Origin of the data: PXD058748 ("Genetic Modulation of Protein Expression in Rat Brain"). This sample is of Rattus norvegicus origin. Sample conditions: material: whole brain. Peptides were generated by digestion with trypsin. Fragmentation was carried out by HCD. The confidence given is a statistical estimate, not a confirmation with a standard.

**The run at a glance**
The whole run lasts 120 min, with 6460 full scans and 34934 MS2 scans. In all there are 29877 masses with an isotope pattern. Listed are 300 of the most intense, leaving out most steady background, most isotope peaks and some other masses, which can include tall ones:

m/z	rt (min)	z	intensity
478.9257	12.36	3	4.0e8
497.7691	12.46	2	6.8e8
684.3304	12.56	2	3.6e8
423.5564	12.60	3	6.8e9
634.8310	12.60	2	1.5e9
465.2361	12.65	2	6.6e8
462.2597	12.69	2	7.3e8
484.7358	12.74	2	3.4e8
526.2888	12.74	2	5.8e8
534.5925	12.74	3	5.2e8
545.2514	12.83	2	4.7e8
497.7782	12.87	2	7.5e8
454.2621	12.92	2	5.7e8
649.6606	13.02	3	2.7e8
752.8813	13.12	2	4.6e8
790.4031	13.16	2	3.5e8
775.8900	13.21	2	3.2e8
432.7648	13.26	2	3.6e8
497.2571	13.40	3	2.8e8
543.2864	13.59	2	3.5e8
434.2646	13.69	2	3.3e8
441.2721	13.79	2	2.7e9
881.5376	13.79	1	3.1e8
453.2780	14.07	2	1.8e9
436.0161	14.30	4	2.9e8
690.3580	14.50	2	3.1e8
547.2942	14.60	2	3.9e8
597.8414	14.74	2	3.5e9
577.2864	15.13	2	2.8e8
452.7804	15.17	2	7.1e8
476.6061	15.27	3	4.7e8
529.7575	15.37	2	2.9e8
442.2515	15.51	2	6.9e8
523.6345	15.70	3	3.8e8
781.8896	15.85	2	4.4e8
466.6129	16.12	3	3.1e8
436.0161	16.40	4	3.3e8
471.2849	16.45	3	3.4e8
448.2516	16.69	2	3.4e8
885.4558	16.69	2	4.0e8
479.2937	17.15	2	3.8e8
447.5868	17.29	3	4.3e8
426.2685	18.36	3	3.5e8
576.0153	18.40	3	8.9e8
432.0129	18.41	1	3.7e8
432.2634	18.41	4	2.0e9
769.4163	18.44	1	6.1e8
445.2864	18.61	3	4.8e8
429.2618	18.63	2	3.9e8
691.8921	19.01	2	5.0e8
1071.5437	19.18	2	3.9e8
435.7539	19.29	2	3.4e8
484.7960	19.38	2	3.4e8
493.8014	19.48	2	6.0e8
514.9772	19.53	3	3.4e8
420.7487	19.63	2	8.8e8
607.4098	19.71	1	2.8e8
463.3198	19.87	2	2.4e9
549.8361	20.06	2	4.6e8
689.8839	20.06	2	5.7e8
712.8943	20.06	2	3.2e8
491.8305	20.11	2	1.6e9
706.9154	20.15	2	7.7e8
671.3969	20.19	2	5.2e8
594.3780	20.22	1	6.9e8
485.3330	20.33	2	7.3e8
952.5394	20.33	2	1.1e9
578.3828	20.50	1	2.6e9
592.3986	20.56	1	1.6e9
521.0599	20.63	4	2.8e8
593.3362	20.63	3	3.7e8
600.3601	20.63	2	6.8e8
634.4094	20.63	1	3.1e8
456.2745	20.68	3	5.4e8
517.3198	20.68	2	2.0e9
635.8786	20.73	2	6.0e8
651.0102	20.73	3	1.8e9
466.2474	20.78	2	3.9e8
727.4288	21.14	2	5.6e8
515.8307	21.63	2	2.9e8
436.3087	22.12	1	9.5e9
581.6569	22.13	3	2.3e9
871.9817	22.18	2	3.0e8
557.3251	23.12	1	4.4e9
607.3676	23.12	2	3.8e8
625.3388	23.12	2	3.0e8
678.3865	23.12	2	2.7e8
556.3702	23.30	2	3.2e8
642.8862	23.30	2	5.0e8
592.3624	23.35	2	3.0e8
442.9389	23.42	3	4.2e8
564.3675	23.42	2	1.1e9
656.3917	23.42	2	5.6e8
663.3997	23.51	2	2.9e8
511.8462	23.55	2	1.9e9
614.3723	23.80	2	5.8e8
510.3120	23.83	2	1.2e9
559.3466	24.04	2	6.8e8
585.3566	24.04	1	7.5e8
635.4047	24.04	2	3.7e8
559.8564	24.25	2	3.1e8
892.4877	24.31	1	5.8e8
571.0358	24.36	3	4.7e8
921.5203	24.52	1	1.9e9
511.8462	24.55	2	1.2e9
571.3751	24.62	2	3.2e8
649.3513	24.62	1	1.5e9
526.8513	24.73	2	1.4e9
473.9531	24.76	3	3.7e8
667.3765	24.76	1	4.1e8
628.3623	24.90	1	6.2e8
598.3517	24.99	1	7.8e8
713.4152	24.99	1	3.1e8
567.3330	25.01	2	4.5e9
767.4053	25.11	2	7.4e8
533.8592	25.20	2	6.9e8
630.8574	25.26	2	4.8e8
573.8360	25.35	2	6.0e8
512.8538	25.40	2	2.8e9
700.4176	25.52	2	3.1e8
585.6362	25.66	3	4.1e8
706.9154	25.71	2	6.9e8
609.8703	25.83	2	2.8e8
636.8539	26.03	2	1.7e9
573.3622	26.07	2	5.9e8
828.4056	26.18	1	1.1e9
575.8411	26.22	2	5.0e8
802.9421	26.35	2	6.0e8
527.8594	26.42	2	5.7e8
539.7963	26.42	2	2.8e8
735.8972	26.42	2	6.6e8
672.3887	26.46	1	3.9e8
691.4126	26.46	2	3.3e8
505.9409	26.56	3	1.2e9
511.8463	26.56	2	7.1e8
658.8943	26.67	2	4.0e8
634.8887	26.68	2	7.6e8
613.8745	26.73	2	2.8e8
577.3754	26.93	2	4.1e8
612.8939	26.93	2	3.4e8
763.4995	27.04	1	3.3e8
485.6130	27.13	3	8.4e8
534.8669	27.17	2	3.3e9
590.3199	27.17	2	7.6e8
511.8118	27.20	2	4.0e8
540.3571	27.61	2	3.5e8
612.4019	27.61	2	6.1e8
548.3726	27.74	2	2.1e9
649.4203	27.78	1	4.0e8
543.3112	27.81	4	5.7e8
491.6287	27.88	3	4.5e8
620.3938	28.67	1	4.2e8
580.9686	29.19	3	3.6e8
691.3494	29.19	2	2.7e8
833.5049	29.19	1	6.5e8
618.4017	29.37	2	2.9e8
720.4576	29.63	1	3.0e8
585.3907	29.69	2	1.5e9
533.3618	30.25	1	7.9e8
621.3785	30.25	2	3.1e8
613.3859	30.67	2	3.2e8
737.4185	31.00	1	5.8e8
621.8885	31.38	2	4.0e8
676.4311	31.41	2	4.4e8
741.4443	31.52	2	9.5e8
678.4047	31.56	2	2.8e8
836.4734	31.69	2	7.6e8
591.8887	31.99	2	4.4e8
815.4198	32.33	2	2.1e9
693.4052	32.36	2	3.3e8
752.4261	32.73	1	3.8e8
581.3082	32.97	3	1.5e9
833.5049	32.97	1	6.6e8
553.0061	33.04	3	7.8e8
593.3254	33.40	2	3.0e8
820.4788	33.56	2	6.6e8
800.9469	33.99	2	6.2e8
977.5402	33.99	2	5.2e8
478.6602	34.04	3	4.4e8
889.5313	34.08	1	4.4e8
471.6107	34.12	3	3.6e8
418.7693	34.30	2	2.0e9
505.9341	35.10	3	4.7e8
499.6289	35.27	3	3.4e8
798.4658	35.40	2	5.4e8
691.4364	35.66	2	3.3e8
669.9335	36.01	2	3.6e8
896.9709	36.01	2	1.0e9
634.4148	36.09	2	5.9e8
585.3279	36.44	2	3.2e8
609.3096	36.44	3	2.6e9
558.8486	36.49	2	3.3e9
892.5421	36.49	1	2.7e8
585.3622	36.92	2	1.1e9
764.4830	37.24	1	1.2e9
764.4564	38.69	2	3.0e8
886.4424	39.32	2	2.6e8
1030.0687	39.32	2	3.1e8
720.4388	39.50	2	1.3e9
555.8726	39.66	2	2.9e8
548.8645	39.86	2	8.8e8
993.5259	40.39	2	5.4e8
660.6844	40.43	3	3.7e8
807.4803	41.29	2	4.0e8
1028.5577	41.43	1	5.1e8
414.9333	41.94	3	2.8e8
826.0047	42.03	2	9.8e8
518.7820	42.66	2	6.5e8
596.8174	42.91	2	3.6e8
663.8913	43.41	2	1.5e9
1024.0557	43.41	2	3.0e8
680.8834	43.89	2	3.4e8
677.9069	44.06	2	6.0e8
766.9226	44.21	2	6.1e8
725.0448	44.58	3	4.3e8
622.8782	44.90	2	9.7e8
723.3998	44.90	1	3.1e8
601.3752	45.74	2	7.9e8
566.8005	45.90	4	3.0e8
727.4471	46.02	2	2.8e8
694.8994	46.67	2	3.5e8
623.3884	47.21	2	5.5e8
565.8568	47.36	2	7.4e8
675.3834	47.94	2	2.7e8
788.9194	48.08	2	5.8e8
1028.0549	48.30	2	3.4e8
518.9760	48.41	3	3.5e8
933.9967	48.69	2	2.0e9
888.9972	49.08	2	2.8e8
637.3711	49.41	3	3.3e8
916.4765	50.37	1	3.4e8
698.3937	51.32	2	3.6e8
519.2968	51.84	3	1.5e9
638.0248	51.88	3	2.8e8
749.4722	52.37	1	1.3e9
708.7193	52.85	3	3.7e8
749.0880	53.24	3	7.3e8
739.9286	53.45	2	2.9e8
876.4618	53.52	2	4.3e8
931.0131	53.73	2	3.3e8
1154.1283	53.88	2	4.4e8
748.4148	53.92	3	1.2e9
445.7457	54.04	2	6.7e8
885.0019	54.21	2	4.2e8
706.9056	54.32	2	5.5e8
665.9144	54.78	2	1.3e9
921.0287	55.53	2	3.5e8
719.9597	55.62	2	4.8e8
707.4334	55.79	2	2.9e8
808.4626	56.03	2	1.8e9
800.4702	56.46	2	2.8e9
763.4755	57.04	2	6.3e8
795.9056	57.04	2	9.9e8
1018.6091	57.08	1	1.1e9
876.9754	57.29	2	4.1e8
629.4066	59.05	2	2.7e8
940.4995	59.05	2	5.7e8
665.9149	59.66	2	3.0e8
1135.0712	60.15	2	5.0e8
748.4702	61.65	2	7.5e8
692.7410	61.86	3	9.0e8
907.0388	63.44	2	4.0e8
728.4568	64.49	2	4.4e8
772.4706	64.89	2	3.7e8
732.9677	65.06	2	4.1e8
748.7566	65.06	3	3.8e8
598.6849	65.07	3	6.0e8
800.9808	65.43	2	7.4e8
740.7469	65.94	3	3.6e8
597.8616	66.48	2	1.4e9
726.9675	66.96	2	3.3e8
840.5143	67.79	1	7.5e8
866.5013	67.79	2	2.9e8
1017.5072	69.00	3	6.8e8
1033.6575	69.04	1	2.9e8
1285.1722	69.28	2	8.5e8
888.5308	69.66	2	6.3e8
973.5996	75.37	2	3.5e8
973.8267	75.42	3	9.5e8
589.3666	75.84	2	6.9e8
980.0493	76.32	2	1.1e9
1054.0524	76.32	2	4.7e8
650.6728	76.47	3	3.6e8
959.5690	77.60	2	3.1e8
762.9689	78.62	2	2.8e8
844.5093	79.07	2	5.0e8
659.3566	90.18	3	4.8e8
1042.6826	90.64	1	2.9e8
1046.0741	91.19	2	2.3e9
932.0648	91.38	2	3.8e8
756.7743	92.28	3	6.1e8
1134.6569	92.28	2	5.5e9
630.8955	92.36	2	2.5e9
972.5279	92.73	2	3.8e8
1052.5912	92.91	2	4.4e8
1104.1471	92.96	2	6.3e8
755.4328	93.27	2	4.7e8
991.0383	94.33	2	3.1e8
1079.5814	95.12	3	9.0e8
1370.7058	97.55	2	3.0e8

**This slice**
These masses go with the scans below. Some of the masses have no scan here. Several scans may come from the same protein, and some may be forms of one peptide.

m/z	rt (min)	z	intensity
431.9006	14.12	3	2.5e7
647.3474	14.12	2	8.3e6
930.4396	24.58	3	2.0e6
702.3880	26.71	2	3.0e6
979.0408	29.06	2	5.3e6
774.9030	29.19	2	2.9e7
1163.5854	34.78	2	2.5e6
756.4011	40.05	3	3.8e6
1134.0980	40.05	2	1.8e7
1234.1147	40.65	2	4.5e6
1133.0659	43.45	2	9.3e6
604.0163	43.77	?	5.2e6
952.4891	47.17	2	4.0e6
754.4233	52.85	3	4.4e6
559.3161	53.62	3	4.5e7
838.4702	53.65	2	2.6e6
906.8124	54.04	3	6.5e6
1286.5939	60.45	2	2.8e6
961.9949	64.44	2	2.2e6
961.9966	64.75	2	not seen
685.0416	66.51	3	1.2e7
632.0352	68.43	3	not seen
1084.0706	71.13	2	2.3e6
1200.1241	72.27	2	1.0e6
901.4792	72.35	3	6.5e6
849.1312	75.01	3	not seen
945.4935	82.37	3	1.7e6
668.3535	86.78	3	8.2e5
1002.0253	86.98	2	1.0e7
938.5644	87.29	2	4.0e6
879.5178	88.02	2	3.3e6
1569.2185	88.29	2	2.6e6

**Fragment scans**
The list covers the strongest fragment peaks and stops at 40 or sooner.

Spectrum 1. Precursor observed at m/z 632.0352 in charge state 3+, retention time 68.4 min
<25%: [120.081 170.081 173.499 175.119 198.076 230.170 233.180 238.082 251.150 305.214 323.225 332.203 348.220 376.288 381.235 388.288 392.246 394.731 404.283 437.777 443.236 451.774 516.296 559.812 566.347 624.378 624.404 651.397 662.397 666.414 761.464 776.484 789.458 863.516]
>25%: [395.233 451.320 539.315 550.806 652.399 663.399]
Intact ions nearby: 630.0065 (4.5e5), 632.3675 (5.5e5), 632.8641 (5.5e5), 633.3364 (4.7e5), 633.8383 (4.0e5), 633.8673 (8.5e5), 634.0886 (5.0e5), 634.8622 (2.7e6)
Proposed peptide: [TMTpro]-SFLHLESLPDK[TMTpro], probability 99%
Protein: Alpha-2-macroglobulin (A2m, P06238)
Ion assignments:
120.081  Imm-F
251.150  int LH
305.214  intact tag
332.203  y3++
392.246  b1
395.233  b4++
451.320  y1
451.774  b5++
516.296  b6++
539.315  b2
550.806  b7-H2O++
559.812  b7++
566.347  y2
624.404  a3
652.399  b3
663.399  y3
761.464  a4
776.484  y4
789.458  b4
863.516  y5

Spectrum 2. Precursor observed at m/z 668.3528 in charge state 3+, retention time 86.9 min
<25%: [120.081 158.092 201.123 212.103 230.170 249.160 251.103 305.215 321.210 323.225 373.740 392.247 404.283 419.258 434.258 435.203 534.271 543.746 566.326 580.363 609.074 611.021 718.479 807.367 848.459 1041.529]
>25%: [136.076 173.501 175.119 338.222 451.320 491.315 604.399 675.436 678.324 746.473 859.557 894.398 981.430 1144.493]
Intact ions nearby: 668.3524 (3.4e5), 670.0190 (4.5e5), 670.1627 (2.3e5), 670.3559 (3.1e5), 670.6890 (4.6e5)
Proposed peptide: [TMTpro]-SVLAALYSSEGSVMER, probability 99%
Protein: cGMP-dependent 3',5'-cyclic phosphodiesterase (Pde2a, Q01062)
Ion assignments:
136.076  Imm-Y
158.092  y1-NH3
175.119  y1
251.103  int YS
305.215  intact tag
392.247  b1
435.203  y3
491.315  b2
534.271  y4
604.399  b3
675.436  b4
678.324  y6
718.479  a5
746.473  b5
807.367  y7
859.557  b6
894.398  y8
981.430  y9
1144.493  y10

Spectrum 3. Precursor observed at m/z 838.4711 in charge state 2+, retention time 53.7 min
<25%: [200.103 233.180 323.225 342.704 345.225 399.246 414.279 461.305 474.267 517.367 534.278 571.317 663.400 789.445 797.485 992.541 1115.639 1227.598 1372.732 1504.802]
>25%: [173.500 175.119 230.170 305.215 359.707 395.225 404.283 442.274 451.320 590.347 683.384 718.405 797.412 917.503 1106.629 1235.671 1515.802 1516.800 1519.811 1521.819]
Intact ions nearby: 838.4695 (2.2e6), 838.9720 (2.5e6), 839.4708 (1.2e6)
Proposed peptide: [TMTpro]-HELLIYEEVAR, probability 99%
Protein: MAGUK p55 subfamily member 2 (Mpp2, D3ZAA9)
Ion assignments:
175.119  y1
305.215  intact tag
345.225  y3
414.279  a1
442.274  b1
474.267  y4
571.317  b2
797.485  b4
992.541  y8

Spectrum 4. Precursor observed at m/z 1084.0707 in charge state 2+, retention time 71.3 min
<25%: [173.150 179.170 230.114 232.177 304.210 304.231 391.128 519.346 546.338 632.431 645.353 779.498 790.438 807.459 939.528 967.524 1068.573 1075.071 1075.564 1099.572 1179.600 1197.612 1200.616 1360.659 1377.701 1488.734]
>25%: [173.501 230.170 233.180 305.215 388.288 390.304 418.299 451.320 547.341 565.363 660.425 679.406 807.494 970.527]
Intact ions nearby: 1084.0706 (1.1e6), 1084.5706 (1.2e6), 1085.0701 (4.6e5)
Proposed peptide: [TMTpro]-IELFC[Carbamidomethyl]TEYQNNK[TMTpro], probability 99%
Protein: COMM domain-containing protein 3 (Commd3, Q6P9U3)
Ion assignments:
305.215  intact tag
390.304  a1
391.128  int C[Carbamidomethyl]TE
418.299  b1
451.320  y1
519.346  a2
547.341  b2
565.363  y2
632.431  a3
660.425  b3
679.406  y3
779.498  a4
790.438  y4-NH3
807.459  y4
807.494  b4
939.528  a5
967.524  b5
970.527  y5
1068.573  b6
1075.071  precursor-H2O++
1075.564  precursor-NH3++
1099.572  y6
1179.600  b7-H2O
1197.612  b7
1200.616  y7
1488.734  b9

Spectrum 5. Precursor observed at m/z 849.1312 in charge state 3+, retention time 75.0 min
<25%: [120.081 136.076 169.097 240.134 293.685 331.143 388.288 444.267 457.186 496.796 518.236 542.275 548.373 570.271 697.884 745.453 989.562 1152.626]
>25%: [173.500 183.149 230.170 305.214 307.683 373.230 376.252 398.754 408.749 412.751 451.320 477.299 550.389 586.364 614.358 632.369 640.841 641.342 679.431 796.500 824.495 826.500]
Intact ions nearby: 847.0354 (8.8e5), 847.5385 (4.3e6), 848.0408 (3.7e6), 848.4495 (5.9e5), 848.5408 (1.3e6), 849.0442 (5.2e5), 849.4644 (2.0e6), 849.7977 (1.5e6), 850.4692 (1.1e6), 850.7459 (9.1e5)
Proposed peptide: [TMTpro]-ATHPIPAAC[Carbamidomethyl]GIYYFEVK[TMTpro], probability 99%
Protein: RAN binding protein 9 (Ranbp9, A0A8I5Y176)
Ion assignments:
120.081  Imm-F
136.076  Imm-Y
169.097  int PA
240.134  int PAA
305.214  intact tag
307.683  b3++
331.143  int C[Carbamidomethyl]GI
376.252  b1
412.751  b5++
451.320  y1
457.186  int PAAC[Carbamidomethyl]G
477.299  b2
496.796  b7++
550.389  y2
570.271  int PAAC[Carbamidomethyl]GI
586.364  a3
614.358  b3
640.841  b10++
641.342  b10++ 13C
679.431  y3
796.500  a5
824.495  b5
826.500  y4
989.562  y5
1152.626  y6

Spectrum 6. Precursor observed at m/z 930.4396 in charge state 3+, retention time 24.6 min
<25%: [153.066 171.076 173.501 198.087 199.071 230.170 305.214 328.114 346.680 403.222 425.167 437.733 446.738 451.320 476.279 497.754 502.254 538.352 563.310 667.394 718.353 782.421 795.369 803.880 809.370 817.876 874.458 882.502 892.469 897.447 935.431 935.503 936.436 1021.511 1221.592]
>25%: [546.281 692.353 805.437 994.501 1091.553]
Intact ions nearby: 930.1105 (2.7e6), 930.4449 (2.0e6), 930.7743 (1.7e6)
Proposed peptide: [TMTpro]-GNSELSEAENM[Oxidation]DTPPDDESK[TMTpro], probability 99%
Protein: Interleukin enhancer-binding factor 3 (Ilf3, Q9JIL3)
Ion assignments:
305.214  intact tag
328.114  int PDD
425.167  int PPDD
451.320  y1
476.279  b2
497.754  y6++
538.352  y2
546.281  y7++
563.310  b3
667.394  y3
692.353  b4
782.421  y4
805.437  b5
874.458  b6-H2O
892.469  b6
897.447  y5
994.501  y6
1021.511  b7
1091.553  y7
1221.592  b9

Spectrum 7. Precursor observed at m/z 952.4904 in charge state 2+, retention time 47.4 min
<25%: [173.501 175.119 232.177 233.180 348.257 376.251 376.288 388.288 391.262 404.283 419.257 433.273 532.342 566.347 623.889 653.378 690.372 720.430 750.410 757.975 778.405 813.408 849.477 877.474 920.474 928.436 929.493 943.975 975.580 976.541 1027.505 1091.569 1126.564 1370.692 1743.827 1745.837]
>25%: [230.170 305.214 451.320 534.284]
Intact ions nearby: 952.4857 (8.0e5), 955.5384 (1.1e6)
Proposed peptide: [TMTpro]-NDPFVVDC[Carbamidomethyl]SDK[TMTpro], probability 99%
Protein: AT-rich interaction domain 1A (Arid1a, D4A3E3)
Ion assignments:
305.214  intact tag
391.262  a1
419.257  b1
451.320  y1
534.284  b2
566.347  y2
653.378  y3
750.410  a4
778.405  b4
813.408  y4
849.477  a5
877.474  b5
928.436  y5
943.975  precursor-NH3++
976.541  b6
1027.505  y6
1091.569  b7
1126.564  y7
1370.692  y9

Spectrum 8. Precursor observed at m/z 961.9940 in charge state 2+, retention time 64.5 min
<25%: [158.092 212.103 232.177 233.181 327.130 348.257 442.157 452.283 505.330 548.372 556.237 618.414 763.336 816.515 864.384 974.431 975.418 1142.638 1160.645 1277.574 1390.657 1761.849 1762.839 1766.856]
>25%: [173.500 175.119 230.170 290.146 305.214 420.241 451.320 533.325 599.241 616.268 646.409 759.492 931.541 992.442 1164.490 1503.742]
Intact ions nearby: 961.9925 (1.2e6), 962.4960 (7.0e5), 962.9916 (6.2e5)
Proposed peptide: [TMTpro]-DLLLGDQTFPNDDR, probability 99%
Protein: Isoform 2 of Potassium channel subfamily T member 1 (Kcnt1, Q9Z258-2) (or a close relative)
Ion assignments:
158.092  y1-NH3
175.119  y1
212.103  int PN
290.146  y2
305.214  intact tag
327.130  int PND
420.241  b1
442.157  int PNDD
505.330  a2
533.325  b2
599.241  y5-NH3
616.268  y5
618.414  a3
646.409  b3
759.492  b4
763.336  y6
816.515  b5
864.384  y7
931.541  b6
974.431  y8-H2O
975.418  y8-NH3
992.442  y8
1142.638  b8-H2O
1160.645  b8
1164.490  y10
1277.574  y11
1390.657  y12
1503.742  y13

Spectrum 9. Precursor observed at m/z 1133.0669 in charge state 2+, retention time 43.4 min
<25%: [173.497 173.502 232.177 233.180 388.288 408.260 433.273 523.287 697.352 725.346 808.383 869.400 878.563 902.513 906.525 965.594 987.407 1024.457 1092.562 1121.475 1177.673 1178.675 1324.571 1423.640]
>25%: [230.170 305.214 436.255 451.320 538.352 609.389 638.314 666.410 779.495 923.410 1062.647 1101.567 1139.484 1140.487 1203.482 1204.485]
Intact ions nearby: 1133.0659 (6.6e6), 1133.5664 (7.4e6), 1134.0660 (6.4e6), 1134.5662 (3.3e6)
Proposed peptide: [TMTpro]-MSDSM[Oxidation]DTDPSVLGASK[TMTpro], probability 99%
Protein: Ras-related protein Rab-3B (Rab3b, Q63941)
Ion assignments:
305.214  intact tag
408.260  a1
436.255  b1
451.320  y1
523.287  b2
538.352  y2
609.389  y3
638.314  b3
666.410  y4
697.352  a4
725.346  b4
779.495  y5
808.383  b5-CH4SO
878.563  y6
923.410  b6-CH4SO
965.594  y7
987.407  b6
1024.457  b7-CH4SO
1062.647  y8
1139.484  b8-CH4SO
1140.487  b8-CH4SO 13C
1177.673  y9
1178.675  y9 13C
1203.482  b8
1204.485  b8 13C

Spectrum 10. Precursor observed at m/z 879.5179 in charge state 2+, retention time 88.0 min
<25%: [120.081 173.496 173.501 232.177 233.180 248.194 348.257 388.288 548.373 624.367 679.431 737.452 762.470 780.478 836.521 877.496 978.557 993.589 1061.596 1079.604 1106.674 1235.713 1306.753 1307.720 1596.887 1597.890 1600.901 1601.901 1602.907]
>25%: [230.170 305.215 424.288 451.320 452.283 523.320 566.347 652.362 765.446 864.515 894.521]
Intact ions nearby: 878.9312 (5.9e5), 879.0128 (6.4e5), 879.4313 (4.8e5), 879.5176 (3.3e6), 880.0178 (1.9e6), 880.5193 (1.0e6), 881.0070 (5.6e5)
Proposed peptide: [TMTpro]-FAEIVNTLDK[TMTpro], probability 99%
Protein: Ephrin type-B receptor 1 (Ephb1, P09759)
Ion assignments:
120.081  Imm-F
305.215  intact tag
424.288  a1
451.320  y1
452.283  b1
523.320  b2
566.347  y2
624.367  a3
652.362  b3
679.431  y3
737.452  a4
762.470  y4-H2O
765.446  b4
780.478  y4
836.521  a5
864.515  b5
877.496  y5-NH3
894.521  y5
978.557  b6
993.589  y6
1061.596  b7-H2O
1079.604  b7
1106.674  y7
1235.713  y8
1306.753  y9
1307.720  b9

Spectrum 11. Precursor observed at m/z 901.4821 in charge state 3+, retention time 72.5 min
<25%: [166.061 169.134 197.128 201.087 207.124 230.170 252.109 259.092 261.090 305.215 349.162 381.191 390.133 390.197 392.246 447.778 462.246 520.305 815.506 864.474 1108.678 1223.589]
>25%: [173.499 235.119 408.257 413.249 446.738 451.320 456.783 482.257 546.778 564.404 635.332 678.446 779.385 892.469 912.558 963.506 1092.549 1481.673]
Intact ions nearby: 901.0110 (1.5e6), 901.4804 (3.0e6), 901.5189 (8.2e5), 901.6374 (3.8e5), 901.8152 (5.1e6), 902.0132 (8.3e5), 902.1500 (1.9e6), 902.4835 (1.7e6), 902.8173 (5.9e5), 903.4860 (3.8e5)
Proposed peptide: [TMTpro]-SQDSGIAEMEELPVPHNIK[TMTpro], probability 99%
Protein: Phytanoyl-CoA hydroxylase-interacting protein-like (Phyhipl, Q6AYN4)
Ion assignments:
169.134  int PV-CO
197.128  int PV
201.087  int AE
207.124  int PH-CO
235.119  int PH
252.109  int HN
259.092  int EE
261.090  int EM
305.215  intact tag
349.162  int PHN
390.133  int EME
392.246  b1
408.257  y4++
451.320  y1
456.783  y5++
462.246  int PHNI
520.305  b2
564.404  y2
635.332  b3
678.446  y3
779.385  b5
815.506  y4
864.474  a6
892.469  b6
912.558  y5
963.506  b7
1092.549  b8
1108.678  y7
1223.589  b9
1481.673  b11

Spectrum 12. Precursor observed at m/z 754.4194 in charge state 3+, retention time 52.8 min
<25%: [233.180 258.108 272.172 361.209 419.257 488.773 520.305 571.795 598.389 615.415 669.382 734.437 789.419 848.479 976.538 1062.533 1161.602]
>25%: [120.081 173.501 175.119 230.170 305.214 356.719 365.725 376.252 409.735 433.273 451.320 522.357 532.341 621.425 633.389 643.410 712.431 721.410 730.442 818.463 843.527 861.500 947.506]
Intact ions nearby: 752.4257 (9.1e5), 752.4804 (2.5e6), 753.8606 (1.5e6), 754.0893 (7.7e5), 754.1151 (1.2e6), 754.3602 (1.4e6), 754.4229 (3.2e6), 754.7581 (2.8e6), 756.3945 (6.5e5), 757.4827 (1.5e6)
Proposed peptide: [TMTpro]-NLTTNQFLM[Oxidation]QEVAK[TMTpro], probability 99%
Protein: Family with sequence similarity 120 member C (Fam120c, A0A8I6A052)
Ion assignments:
120.081  Imm-F
305.214  intact tag
419.257  b1
451.320  y1
522.357  y2
532.341  b2
621.425  y3
633.389  b3
734.437  b4
848.479  b5
861.500  y5-NH3
976.538  b6

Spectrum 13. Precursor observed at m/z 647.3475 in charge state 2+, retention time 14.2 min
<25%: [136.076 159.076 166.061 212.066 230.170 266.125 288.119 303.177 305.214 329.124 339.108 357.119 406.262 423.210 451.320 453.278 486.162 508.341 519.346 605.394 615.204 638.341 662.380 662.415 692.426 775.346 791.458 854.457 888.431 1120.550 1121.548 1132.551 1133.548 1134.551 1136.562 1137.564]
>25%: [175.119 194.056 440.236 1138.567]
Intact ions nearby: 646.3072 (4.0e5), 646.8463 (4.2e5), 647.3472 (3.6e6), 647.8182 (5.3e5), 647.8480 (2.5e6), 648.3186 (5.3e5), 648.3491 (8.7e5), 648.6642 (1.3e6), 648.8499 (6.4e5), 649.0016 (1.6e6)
Proposed peptide: [TMTpro]-TIYGDHQR, probability 99%
Protein: Acetyl-coenzyme A synthetase (Acss1, D3ZZN3)
Ion assignments:
136.076  Imm-Y
175.119  y1
303.177  y2
305.214  intact tag
406.262  b1
423.210  y3-NH3
440.236  y3
519.346  b2
638.341  precursor-H2O++
775.346  y6
854.457  b5
888.431  y7

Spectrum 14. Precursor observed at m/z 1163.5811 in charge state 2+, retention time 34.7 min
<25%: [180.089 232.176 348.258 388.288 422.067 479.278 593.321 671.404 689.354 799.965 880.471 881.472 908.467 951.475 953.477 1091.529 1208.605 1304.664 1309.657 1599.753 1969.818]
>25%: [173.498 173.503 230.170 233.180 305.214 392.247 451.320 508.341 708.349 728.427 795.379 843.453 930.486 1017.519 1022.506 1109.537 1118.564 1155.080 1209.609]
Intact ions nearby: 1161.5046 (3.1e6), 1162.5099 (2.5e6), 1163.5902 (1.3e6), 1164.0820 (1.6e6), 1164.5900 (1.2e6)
Proposed peptide: [TMTpro]-SSNDSLNSVTSSDGYGK[TMTpro], probability 99%
Protein: Adenomatous polyposis coli protein (Apc, P70478)
Ion assignments:
305.214  intact tag
392.247  b1
451.320  y1
479.278  b2
508.341  y2
593.321  b3
671.404  y3
708.349  b4
728.427  y4
795.379  b5
843.453  y5
880.471  a6
881.472  a6 13C
908.467  b6
930.486  y6
1017.519  y7
1022.506  b7
1091.529  b8-H2O
1109.537  b8
1118.564  y8
1155.080  precursor-NH3++
1208.605  b9
1304.664  y10
1309.657  b10

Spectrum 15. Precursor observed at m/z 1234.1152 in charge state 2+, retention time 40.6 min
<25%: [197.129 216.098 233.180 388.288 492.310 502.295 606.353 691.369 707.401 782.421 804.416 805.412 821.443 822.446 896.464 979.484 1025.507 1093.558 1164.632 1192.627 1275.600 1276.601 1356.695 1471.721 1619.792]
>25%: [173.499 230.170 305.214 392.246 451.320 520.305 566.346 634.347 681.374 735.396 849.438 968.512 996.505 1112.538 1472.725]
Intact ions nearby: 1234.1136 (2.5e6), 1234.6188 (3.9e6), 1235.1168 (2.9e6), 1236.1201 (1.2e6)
Proposed peptide: [TMTpro]-SQNTNFPVYSENTDDK[TMTpro], probability 99%
Protein: Adenomatous polyposis coli protein (Apc, P70478)
Ion assignments:
197.129  int PV
216.098  int NT
305.214  intact tag
392.246  b1
451.320  y1
492.310  a2
502.295  b2-H2O
520.305  b2
566.346  y2
606.353  a3
634.347  b3
681.374  y3
707.401  a4
735.396  b4
782.421  y4
821.443  a5
822.446  a5 13C
849.438  b5
896.464  y5
968.512  a6
979.484  b6-NH3
996.505  b6
1025.507  y6
1093.558  b7
1112.538  y7
1164.632  a8
1192.627  b8
1275.600  y8
1471.721  y10
1472.725  y10 13C

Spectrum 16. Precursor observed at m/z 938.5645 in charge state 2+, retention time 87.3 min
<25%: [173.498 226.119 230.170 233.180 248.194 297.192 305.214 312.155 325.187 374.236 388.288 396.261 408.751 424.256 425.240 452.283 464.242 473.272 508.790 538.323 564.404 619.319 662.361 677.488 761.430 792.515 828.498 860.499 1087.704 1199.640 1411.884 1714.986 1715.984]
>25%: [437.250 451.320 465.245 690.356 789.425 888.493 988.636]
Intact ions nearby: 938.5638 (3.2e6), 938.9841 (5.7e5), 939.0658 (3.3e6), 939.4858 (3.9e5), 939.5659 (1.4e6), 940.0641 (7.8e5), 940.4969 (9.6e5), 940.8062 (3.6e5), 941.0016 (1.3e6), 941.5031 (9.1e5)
Proposed peptide: [TMTpro]-C[Carbamidomethyl]PGAVVPVDLLK[TMTpro], probability 99%
Protein: Family with sequence similarity 120 member C (Fam120c, A0A8I6A052)
Ion assignments:
226.119  int PGA
305.214  intact tag
312.155  int PVD
325.187  int PGAV
424.256  int PGAVV
425.240  int PVDL
437.250  a1
451.320  y1
465.245  b1
538.323  int PVDLL
564.404  y2
619.319  b3
662.361  a4
677.488  y3
690.356  b4
761.430  a5
789.425  b5
792.515  y4
860.499  a6
888.493  b6
988.636  y6
1087.704  y7
1199.640  b9
1411.884  y11

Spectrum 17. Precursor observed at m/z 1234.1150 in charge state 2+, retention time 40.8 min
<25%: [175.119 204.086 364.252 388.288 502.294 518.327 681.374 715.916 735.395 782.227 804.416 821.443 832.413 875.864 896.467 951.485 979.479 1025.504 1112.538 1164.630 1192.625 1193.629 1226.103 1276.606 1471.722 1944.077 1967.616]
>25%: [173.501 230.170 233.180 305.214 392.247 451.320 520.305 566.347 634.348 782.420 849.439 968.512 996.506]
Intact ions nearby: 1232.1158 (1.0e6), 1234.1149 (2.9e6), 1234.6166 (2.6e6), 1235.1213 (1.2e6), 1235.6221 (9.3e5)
The same precursor as scan 15 and at about the same time. Shared peaks include scan 15's y1, y2, y3, y4, y5, y6, y7 and y10.
Proposed peptide: [TMTpro]-SQNTNFPVYSENTDDK[TMTpro], probability 99%
Protein: Adenomatous polyposis coli protein (Apc, P70478)
Ion assignments:
305.214  intact tag
364.252  a1
392.247  b1
451.320  y1
502.294  b2-H2O
520.305  b2
566.347  y2
634.348  b3
681.374  y3
735.395  b4
782.420  y4
821.443  a5
832.413  b5-NH3
849.439  b5
896.467  y5
968.512  a6
979.479  b6-NH3
996.506  b6
1025.504  y6
1112.538  y7
1164.630  a8
1192.625  b8
1471.722  y10

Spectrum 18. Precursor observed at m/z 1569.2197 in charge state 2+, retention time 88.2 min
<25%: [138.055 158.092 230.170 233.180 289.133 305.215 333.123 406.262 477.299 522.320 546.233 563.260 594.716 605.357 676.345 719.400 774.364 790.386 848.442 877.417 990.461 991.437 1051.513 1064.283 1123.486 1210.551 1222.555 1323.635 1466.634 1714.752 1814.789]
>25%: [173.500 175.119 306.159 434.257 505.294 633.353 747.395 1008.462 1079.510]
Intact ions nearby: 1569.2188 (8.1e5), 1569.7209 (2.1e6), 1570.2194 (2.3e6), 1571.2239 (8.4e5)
Proposed peptide: [TMTpro]-EAQNTC[Carbamidomethyl]AMLTTFNEVDMSNIQEMR, probability 99%
Protein: Dihydrolipoyllysine-residue succinyltransferase component of 2-oxoglutarate dehydrogenase complex, mitochondrial (Dlst, Q01205)
Ion assignments:
158.092  y1-NH3
175.119  y1
289.133  y2-NH3
305.215  intact tag
306.159  y2
333.123  int TC[Carbamidomethyl]A
406.262  a1
434.257  b1
477.299  a2
505.294  b2
546.233  y4-NH3
563.260  y4
605.357  a3
633.353  b3
676.345  y5
719.400  a4
747.395  b4
790.386  y6
848.442  b5
877.417  y7
990.461  b6-H2O
991.437  b6-NH3
1051.513  a7
1079.510  b7
1123.486  y9
1210.551  b8
1222.555  y10
1323.635  b9
1814.789  y15

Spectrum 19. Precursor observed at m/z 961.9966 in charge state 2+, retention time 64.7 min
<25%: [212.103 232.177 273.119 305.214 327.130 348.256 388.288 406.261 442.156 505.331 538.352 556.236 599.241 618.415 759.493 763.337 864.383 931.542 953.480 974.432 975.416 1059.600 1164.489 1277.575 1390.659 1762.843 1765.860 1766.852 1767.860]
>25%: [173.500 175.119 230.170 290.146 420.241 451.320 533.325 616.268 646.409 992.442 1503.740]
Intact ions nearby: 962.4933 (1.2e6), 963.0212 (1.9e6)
Same precursor as scan 8 and at about the same time. Recurring here: that scan's y5, y6, y7, y8, y10, y11, y12 and y13.
Proposed peptide: [TMTpro]-DLLLGDQTFPNDDR, probability 99%
Protein: Isoform 2 of Potassium channel subfamily T member 1 (Kcnt1, Q9Z258-2) (or a close relative)
Ion assignments:
175.119  y1
212.103  int PN
273.119  y2-NH3
290.146  y2
305.214  intact tag
327.130  int PND
420.241  b1
442.156  int PNDD
505.331  a2
533.325  b2
599.241  y5-NH3
616.268  y5
618.415  a3
646.409  b3
759.493  b4
763.337  y6
864.383  y7
931.542  b6
953.480  precursor-NH3++
974.432  y8-H2O
975.416  y8-NH3
992.442  y8
1059.600  b7
1164.489  y10
1277.575  y11
1390.659  y12
1503.740  y13

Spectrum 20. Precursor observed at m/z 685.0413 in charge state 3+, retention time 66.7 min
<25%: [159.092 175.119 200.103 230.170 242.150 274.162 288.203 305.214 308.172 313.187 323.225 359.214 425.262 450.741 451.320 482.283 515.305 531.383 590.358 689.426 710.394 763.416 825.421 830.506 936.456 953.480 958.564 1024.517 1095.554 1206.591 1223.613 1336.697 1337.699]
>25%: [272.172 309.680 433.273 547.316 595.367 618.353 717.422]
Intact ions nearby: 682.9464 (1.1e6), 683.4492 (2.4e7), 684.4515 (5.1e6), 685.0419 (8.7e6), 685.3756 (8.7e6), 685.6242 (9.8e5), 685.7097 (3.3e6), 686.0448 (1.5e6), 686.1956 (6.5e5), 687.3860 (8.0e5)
Proposed peptide: [TMTpro]-QNAVLQAAQDDLGHLR, probability 99%
Protein: Rab GTPase-binding effector protein 1 (Rabep1, O35550)
Ion assignments:
175.119  y1
200.103  int QA
242.150  int LQ
288.203  y2
305.214  intact tag
308.172  int LGH
313.187  int LQA
425.262  y3
433.273  b1
482.283  y4
547.316  b2
590.358  a3
595.367  y5
618.353  b3
689.426  a4
710.394  y6
717.422  b4
825.421  y7
830.506  b5
936.456  y8-NH3
953.480  y8
958.564  b6
1024.517  y9
1095.554  y10
1206.591  y11-NH3
1223.613  y11
1336.697  y12
1337.699  y12 13C

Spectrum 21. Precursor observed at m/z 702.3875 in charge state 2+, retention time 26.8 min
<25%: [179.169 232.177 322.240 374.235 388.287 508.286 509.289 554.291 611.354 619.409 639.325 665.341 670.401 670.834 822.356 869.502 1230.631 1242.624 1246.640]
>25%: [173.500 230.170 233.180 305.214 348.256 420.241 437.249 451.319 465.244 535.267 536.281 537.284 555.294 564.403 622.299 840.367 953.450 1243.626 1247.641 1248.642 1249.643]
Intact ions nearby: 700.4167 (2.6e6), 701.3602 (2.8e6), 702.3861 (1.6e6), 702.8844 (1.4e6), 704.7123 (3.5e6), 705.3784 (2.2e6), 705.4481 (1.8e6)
Proposed peptide: [TMTpro]-DSDMSIK[TMTpro], probability 35% / [TMTpro]-DDSMSIK[TMTpro], probability 10% / something unlisted, probability 55%
These differ by one swap of neighbours.
Protein: Spermatogenesis associated 7 (Spata7, F1LP56), if the peptide is right
Ion assignments (top candidate):
305.214  intact tag
420.241  b1
451.319  y1
564.403  y2
622.299  b3
822.356  b5-H2O
840.367  b5
953.450  b6

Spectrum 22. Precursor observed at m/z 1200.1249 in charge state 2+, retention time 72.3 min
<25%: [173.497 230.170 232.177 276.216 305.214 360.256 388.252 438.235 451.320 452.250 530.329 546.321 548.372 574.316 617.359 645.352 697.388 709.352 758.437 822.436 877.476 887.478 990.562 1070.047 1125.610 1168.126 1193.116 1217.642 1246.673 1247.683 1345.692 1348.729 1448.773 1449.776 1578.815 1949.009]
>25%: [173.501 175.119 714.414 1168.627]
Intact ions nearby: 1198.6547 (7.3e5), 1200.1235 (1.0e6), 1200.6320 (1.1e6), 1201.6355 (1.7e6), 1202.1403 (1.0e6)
Proposed peptide: [TMTpro]-M[Oxidation]GEAIETTQQLYPSLLER, probability 99%
Protein: RAN binding protein 9 (Ranbp9, A0A8I5Y176)
Ion assignments:
175.119  y1
305.214  intact tag
452.250  b1
530.329  y4
574.316  b3-CH4SO
617.359  y5
645.352  b4-CH4SO
697.388  y6-NH3
709.352  b4
714.414  y6
758.437  b5-CH4SO
822.436  b5
877.476  y7
887.478  b6-CH4SO
990.562  y8
1168.126  precursor-CH4SO++
1246.673  y10
1247.683  y10 13C
1345.692  b10-CH4SO
1448.773  y12

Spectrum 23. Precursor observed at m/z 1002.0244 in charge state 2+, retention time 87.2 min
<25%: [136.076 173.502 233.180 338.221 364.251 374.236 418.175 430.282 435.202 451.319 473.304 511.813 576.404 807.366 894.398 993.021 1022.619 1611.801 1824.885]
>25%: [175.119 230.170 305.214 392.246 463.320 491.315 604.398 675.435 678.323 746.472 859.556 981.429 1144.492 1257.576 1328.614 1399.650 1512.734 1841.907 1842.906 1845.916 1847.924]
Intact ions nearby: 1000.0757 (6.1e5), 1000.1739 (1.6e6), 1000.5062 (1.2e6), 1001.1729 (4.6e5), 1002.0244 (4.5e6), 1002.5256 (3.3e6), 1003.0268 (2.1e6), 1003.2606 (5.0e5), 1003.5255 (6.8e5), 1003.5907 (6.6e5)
The same neutral mass as scan 2, in a different charge state and at about the same time. Shared peaks include scan 2's b6, y1, y3, y6, y7, y8, y9 and y10.
Proposed peptide: [TMTpro]-SVLAALYSSEGSVMER, probability 99%
Protein: cGMP-dependent 3',5'-cyclic phosphodiesterase (Pde2a, Q01062)
Ion assignments:
136.076  Imm-Y
175.119  y1
305.214  intact tag
364.251  a1
392.246  b1
418.175  y3-NH3
435.202  y3
463.320  a2
473.304  b2-H2O
491.315  b2
576.404  a3
604.398  b3
675.435  b4
678.323  y6
746.472  b5
807.366  y7
859.556  b6
894.398  y8
981.429  y9
993.021  precursor-H2O++
1022.619  b7
1144.492  y10
1257.576  y11
1328.614  y12
1399.650  y13
1512.734  y14
1611.801  y15

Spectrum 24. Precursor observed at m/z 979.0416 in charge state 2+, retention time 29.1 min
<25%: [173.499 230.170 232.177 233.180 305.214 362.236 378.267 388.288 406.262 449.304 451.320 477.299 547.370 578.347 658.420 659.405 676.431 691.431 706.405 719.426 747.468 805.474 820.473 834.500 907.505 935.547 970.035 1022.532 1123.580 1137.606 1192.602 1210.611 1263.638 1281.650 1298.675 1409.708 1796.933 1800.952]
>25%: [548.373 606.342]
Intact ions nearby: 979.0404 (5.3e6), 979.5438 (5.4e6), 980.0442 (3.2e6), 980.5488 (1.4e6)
Proposed peptide: [TMTpro]-TAELTSDTSAQPK[TMTpro], probability 99%
Protein: Zinc finger CCCH-type containing 4 (Zc3h4, A0A8I6G746)
Ion assignments:
305.214  intact tag
378.267  a1
406.262  b1
449.304  a2
451.320  y1
477.299  b2
548.373  y2
578.347  a3
606.342  b3
658.420  y3-H2O
659.405  y3-NH3
676.431  y3
691.431  a4
719.426  b4
747.468  y4
820.473  b5
834.500  y5
907.505  b6
935.547  y6
970.035  precursor-H2O++
1022.532  b7
1123.580  b8
1137.606  y8
1192.602  b9-H2O
1210.611  b9
1263.638  b10-H2O
1281.650  b10
1409.708  b11

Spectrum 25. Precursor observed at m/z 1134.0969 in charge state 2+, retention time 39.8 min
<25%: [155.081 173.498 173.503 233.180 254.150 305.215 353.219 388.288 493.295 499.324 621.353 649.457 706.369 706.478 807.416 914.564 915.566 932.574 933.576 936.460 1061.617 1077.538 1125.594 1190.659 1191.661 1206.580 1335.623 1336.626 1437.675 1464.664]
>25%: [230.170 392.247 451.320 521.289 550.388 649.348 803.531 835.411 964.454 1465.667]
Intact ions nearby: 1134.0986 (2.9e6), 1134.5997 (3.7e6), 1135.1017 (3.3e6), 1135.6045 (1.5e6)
Proposed peptide: [TMTpro]-SEQGEELEEEPGVVK[TMTpro], probability 99%
Protein: Mitochondrial transcription rescue factor 1 (Mtres1, A0A8I6A8Y4)
Ion assignments:
155.081  int PG
254.150  int PGV
305.215  intact tag
353.219  int PGVV
392.247  b1
451.320  y1
493.295  a2
521.289  b2
550.388  y2
621.353  a3
649.348  b3
649.457  y3
706.369  b4
706.478  y4
803.531  y5
807.416  a5
835.411  b5
914.564  y6-H2O
915.566  y6-H2O 13C
932.574  y6
933.576  y6 13C
936.460  a6
964.454  b6
1061.617  y7
1077.538  b7
1125.594  precursor-NH3++
1190.659  y8
1191.661  y8 13C
1206.580  b8
1335.623  b9
1336.626  b9 13C
1464.664  b10
1465.667  b10 13C

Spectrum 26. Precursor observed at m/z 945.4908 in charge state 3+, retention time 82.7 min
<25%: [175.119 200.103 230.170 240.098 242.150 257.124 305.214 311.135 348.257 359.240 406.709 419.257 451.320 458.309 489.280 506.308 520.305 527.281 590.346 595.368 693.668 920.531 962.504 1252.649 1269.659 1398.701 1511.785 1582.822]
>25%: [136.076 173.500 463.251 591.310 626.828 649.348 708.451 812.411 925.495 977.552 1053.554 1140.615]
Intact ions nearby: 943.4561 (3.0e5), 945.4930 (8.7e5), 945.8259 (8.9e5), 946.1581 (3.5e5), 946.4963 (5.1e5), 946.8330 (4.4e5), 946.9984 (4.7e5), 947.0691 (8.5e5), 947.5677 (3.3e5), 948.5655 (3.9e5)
Proposed peptide: [TMTpro]-NTEYLQQAALEEYGPDLHVALR, probability 99%
Protein: Sorting nexin 14 (Snx14, A0A8I6AT69)
Ion assignments:
136.076  Imm-Y
175.119  y1
200.103  int QA
242.150  int LQ
257.124  int QQ
305.214  intact tag
359.240  y3
419.257  b1
458.309  y4
489.280  y9++
520.305  b2
595.368  y5
649.348  b3
708.451  y6
812.411  b4
920.531  y8
925.495  b5
977.552  y9
1053.554  b6
1140.615  y10
1252.649  b8
1269.659  y11
1398.701  y12
1511.785  y13
1582.822  y14

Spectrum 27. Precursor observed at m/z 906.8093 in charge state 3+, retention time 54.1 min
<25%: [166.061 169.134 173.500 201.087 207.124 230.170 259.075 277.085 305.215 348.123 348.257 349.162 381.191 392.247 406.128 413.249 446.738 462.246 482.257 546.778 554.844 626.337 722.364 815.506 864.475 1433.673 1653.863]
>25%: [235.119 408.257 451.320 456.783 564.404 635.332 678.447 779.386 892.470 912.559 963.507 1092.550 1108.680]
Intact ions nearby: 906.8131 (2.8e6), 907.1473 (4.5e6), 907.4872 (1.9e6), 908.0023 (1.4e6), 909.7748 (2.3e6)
Relative to scan 11, the neutral mass is about 15.98 Da heavier. Shared peaks include that scan's y1, y2, y3, y4, y4++, y5, y5++ and y7.
Proposed peptide: [TMTpro]-SQDSGIAEM[Oxidation]EELPVPHNIK[TMTpro], probability 99%
Protein: Phytanoyl-CoA hydroxylase-interacting protein-like (Phyhipl, Q6AYN4)
Ion assignments:
201.087  int AE
207.124  int PH-CO
235.119  int PH
259.075  int EM[Oxidation]-H2O
277.085  int EM[Oxidation]
305.215  intact tag
348.123  int AEM[Oxidation]
349.162  int PHN
392.247  b1
406.128  int EM[Oxidation]E
408.257  y4++
451.320  y1
456.783  y5++
462.246  int PHNI
554.844  y7++
564.404  y2
635.332  b3
678.447  y3
722.364  b4
779.386  b5
815.506  y4
864.475  a6
892.470  b6
912.559  y5
963.507  b7
1092.550  b8
1108.680  y7
1433.673  b11-CH4SO

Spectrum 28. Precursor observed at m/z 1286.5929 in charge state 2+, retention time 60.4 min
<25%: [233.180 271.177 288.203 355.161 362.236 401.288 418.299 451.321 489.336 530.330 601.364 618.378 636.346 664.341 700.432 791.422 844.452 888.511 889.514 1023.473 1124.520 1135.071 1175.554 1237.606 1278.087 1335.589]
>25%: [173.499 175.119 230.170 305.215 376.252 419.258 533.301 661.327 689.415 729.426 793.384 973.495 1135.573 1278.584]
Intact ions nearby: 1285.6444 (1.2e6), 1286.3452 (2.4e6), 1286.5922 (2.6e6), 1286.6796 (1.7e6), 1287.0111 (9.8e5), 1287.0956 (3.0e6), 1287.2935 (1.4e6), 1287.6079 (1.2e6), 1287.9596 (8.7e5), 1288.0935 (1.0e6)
Proposed peptide: [TMTpro]-NNMETETLC[Carbamidomethyl]SDEDAQELLR, probability 99%
Protein: Rap guanine nucleotide exchange factor 2 (Rapgef2, F1M386)
Ion assignments:
175.119  y1
271.177  y2-NH3
288.203  y2
305.215  intact tag
401.288  y3
419.258  b1
530.330  y4
533.301  b2
636.346  a3
664.341  b3
729.426  y6
793.384  b4
844.452  y7
973.495  y8
1023.473  b6
1124.520  b7
1175.554  y10
1237.606  b8
1278.087  precursor-NH3++
1278.584  precursor-NH3++ 13C
1335.589  y11

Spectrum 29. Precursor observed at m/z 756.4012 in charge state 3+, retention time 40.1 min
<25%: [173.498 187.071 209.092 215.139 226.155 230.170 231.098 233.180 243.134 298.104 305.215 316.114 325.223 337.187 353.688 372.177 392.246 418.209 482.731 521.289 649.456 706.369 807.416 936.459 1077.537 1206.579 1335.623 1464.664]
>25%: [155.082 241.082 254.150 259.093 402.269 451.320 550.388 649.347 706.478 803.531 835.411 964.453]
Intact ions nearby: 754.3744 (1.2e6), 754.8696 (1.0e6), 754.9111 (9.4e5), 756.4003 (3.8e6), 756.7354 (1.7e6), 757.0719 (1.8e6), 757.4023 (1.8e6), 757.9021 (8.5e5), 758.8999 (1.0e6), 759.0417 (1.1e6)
The same neutral mass as scan 25, in a different charge state and at about the same time. Recurring here: that scan's b8, b9, b10, y1, y2, y3, y4 and y5.
Proposed peptide: [TMTpro]-SEQGEELEEEPGVVK[TMTpro], probability 99%
Protein: Mitochondrial transcription rescue factor 1 (Mtres1, A0A8I6A8Y4)
Ion assignments:
155.082  int PG
187.071  int GE
215.139  int EL-CO
231.098  int EE-CO
241.082  int EE-H2O
243.134  int EL
254.150  int PGV
259.093  int EE
298.104  int GEE-H2O
305.215  intact tag
316.114  int GEE
372.177  int EEL
392.246  b1
402.269  y5++
451.320  y1
521.289  b2
550.388  y2
649.347  b3
649.456  y3
706.369  b4
706.478  y4
803.531  y5
807.416  a5
835.411  b5
936.459  a6
964.453  b6
1077.537  b7
1206.579  b8
1335.623  b9
1464.664  b10

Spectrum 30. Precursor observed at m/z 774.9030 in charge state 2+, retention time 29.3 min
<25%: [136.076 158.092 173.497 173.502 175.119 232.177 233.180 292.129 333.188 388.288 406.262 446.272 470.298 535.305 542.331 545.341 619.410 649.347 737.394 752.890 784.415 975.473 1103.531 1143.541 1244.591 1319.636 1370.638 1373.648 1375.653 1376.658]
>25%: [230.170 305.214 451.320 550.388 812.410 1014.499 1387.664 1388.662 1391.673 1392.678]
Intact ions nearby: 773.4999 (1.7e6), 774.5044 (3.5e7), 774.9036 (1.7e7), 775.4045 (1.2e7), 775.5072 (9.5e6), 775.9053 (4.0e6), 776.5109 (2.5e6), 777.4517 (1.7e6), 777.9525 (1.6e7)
Proposed peptide: [TMTpro]-TEGGYYQITGR, probability 99%
Protein: Acetyl-coenzyme A synthetase (Acss1, D3ZZN3)
Ion assignments:
136.076  Imm-Y
158.092  y1-NH3
175.119  y1
305.214  intact tag
333.188  y3
406.262  b1
446.272  y4
535.305  b2
649.347  b4
737.394  y6
784.415  a5
812.410  b5
975.473  b6
1014.499  y9
1103.531  b7
1143.541  y10

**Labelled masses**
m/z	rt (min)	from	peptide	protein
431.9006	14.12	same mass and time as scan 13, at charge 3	[TMTpro]-TIYGDHQR	Acss1
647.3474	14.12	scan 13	[TMTpro]-TIYGDHQR	Acss1
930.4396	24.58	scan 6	[TMTpro]-GNSELSEAENM[Oxidation]DTPPDDESK[TMTpro]	Ilf3
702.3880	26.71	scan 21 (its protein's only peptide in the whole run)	[TMTpro]-DSDMSIK[TMTpro] (only a guess)	Spata7, if the peptide is right (rests on one peptide)
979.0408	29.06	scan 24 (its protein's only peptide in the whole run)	[TMTpro]-TAELTSDTSAQPK[TMTpro]	Zc3h4 (rests on one peptide)
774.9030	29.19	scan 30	[TMTpro]-TEGGYYQITGR	Acss1
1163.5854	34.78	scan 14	[TMTpro]-SSNDSLNSVTSSDGYGK[TMTpro]	Apc
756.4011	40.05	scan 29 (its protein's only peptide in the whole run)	[TMTpro]-SEQGEELEEEPGVVK[TMTpro]	Mtres1 (rests on one peptide)
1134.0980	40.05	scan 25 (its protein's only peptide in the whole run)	[TMTpro]-SEQGEELEEEPGVVK[TMTpro]	Mtres1 (rests on one peptide)
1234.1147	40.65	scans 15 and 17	[TMTpro]-SQNTNFPVYSENTDDK[TMTpro]	Apc
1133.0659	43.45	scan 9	[TMTpro]-MSDSM[Oxidation]DTDPSVLGASK[TMTpro]	Rab3b
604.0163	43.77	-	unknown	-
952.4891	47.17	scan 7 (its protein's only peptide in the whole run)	[TMTpro]-NDPFVVDC[Carbamidomethyl]SDK[TMTpro]	Arid1a (rests on one peptide)
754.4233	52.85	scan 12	[TMTpro]-NLTTNQFLM[Oxidation]QEVAK[TMTpro]	Fam120c
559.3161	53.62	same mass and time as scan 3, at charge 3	[TMTpro]-HELLIYEEVAR	Mpp2
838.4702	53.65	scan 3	[TMTpro]-HELLIYEEVAR	Mpp2
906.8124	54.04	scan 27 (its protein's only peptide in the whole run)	[TMTpro]-SQDSGIAEM[Oxidation]EELPVPHNIK[TMTpro]	Phyhipl (rests on one peptide)
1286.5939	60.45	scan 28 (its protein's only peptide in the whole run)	[TMTpro]-NNMETETLC[Carbamidomethyl]SDEDAQELLR	Rapgef2 (rests on one peptide)
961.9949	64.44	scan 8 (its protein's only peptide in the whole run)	[TMTpro]-DLLLGDQTFPNDDR	Kcnt1 (or a close relative) (rests on one peptide)
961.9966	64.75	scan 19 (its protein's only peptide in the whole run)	[TMTpro]-DLLLGDQTFPNDDR	Kcnt1 (or a close relative) (rests on one peptide)
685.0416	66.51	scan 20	[TMTpro]-QNAVLQAAQDDLGHLR	Rabep1
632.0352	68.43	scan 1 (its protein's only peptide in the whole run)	[TMTpro]-SFLHLESLPDK[TMTpro]	A2m (rests on one peptide)
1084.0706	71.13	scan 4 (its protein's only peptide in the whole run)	[TMTpro]-IELFC[Carbamidomethyl]TEYQNNK[TMTpro]	Commd3 (rests on one peptide)
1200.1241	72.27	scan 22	[TMTpro]-M[Oxidation]GEAIETTQQLYPSLLER	Ranbp9
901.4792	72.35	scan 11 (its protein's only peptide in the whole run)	[TMTpro]-SQDSGIAEMEELPVPHNIK[TMTpro]	Phyhipl (rests on one peptide)
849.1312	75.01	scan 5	[TMTpro]-ATHPIPAAC[Carbamidomethyl]GIYYFEVK[TMTpro]	Ranbp9
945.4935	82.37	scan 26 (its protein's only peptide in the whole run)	[TMTpro]-NTEYLQQAALEEYGPDLHVALR	Snx14 (rests on one peptide)
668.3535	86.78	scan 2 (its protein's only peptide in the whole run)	[TMTpro]-SVLAALYSSEGSVMER	Pde2a (rests on one peptide)
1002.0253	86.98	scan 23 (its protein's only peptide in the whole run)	[TMTpro]-SVLAALYSSEGSVMER	Pde2a (rests on one peptide)
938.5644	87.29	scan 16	[TMTpro]-C[Carbamidomethyl]PGAVVPVDLLK[TMTpro]	Fam120c
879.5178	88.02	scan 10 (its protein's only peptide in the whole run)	[TMTpro]-FAEIVNTLDK[TMTpro]	Ephb1 (rests on one peptide)
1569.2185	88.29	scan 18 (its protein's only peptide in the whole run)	[TMTpro]-EAQNTC[Carbamidomethyl]AMLTTFNEVDMSNIQEMR	Dlst (rests on one peptide)

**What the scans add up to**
- Scans 5 and 22: 2 peptides of RAN binding protein 9 (Ranbp9, A0A8I5Y176). These scans cover residues 185-201 and 400-417 of its 709 residues.
- Scans 12 and 16: 2 peptides of Family with sequence similarity 120 member C (Fam120c, A0A8I6A052). These scans cover residues 153-164 and 420-433 of its 1229 residues.
- Scans 13 and 30: 2 peptides of Acetyl-coenzyme A synthetase (Acss1, D3ZZN3). These scans cover residues 502-509 and 531-541 of its 682 residues.
- Scans 14, 15 and 17: 2 peptides of Adenomatous polyposis coli protein (Apc, P70478). These scans cover residues 957-973 and 1068-1083 of its 2842 residues.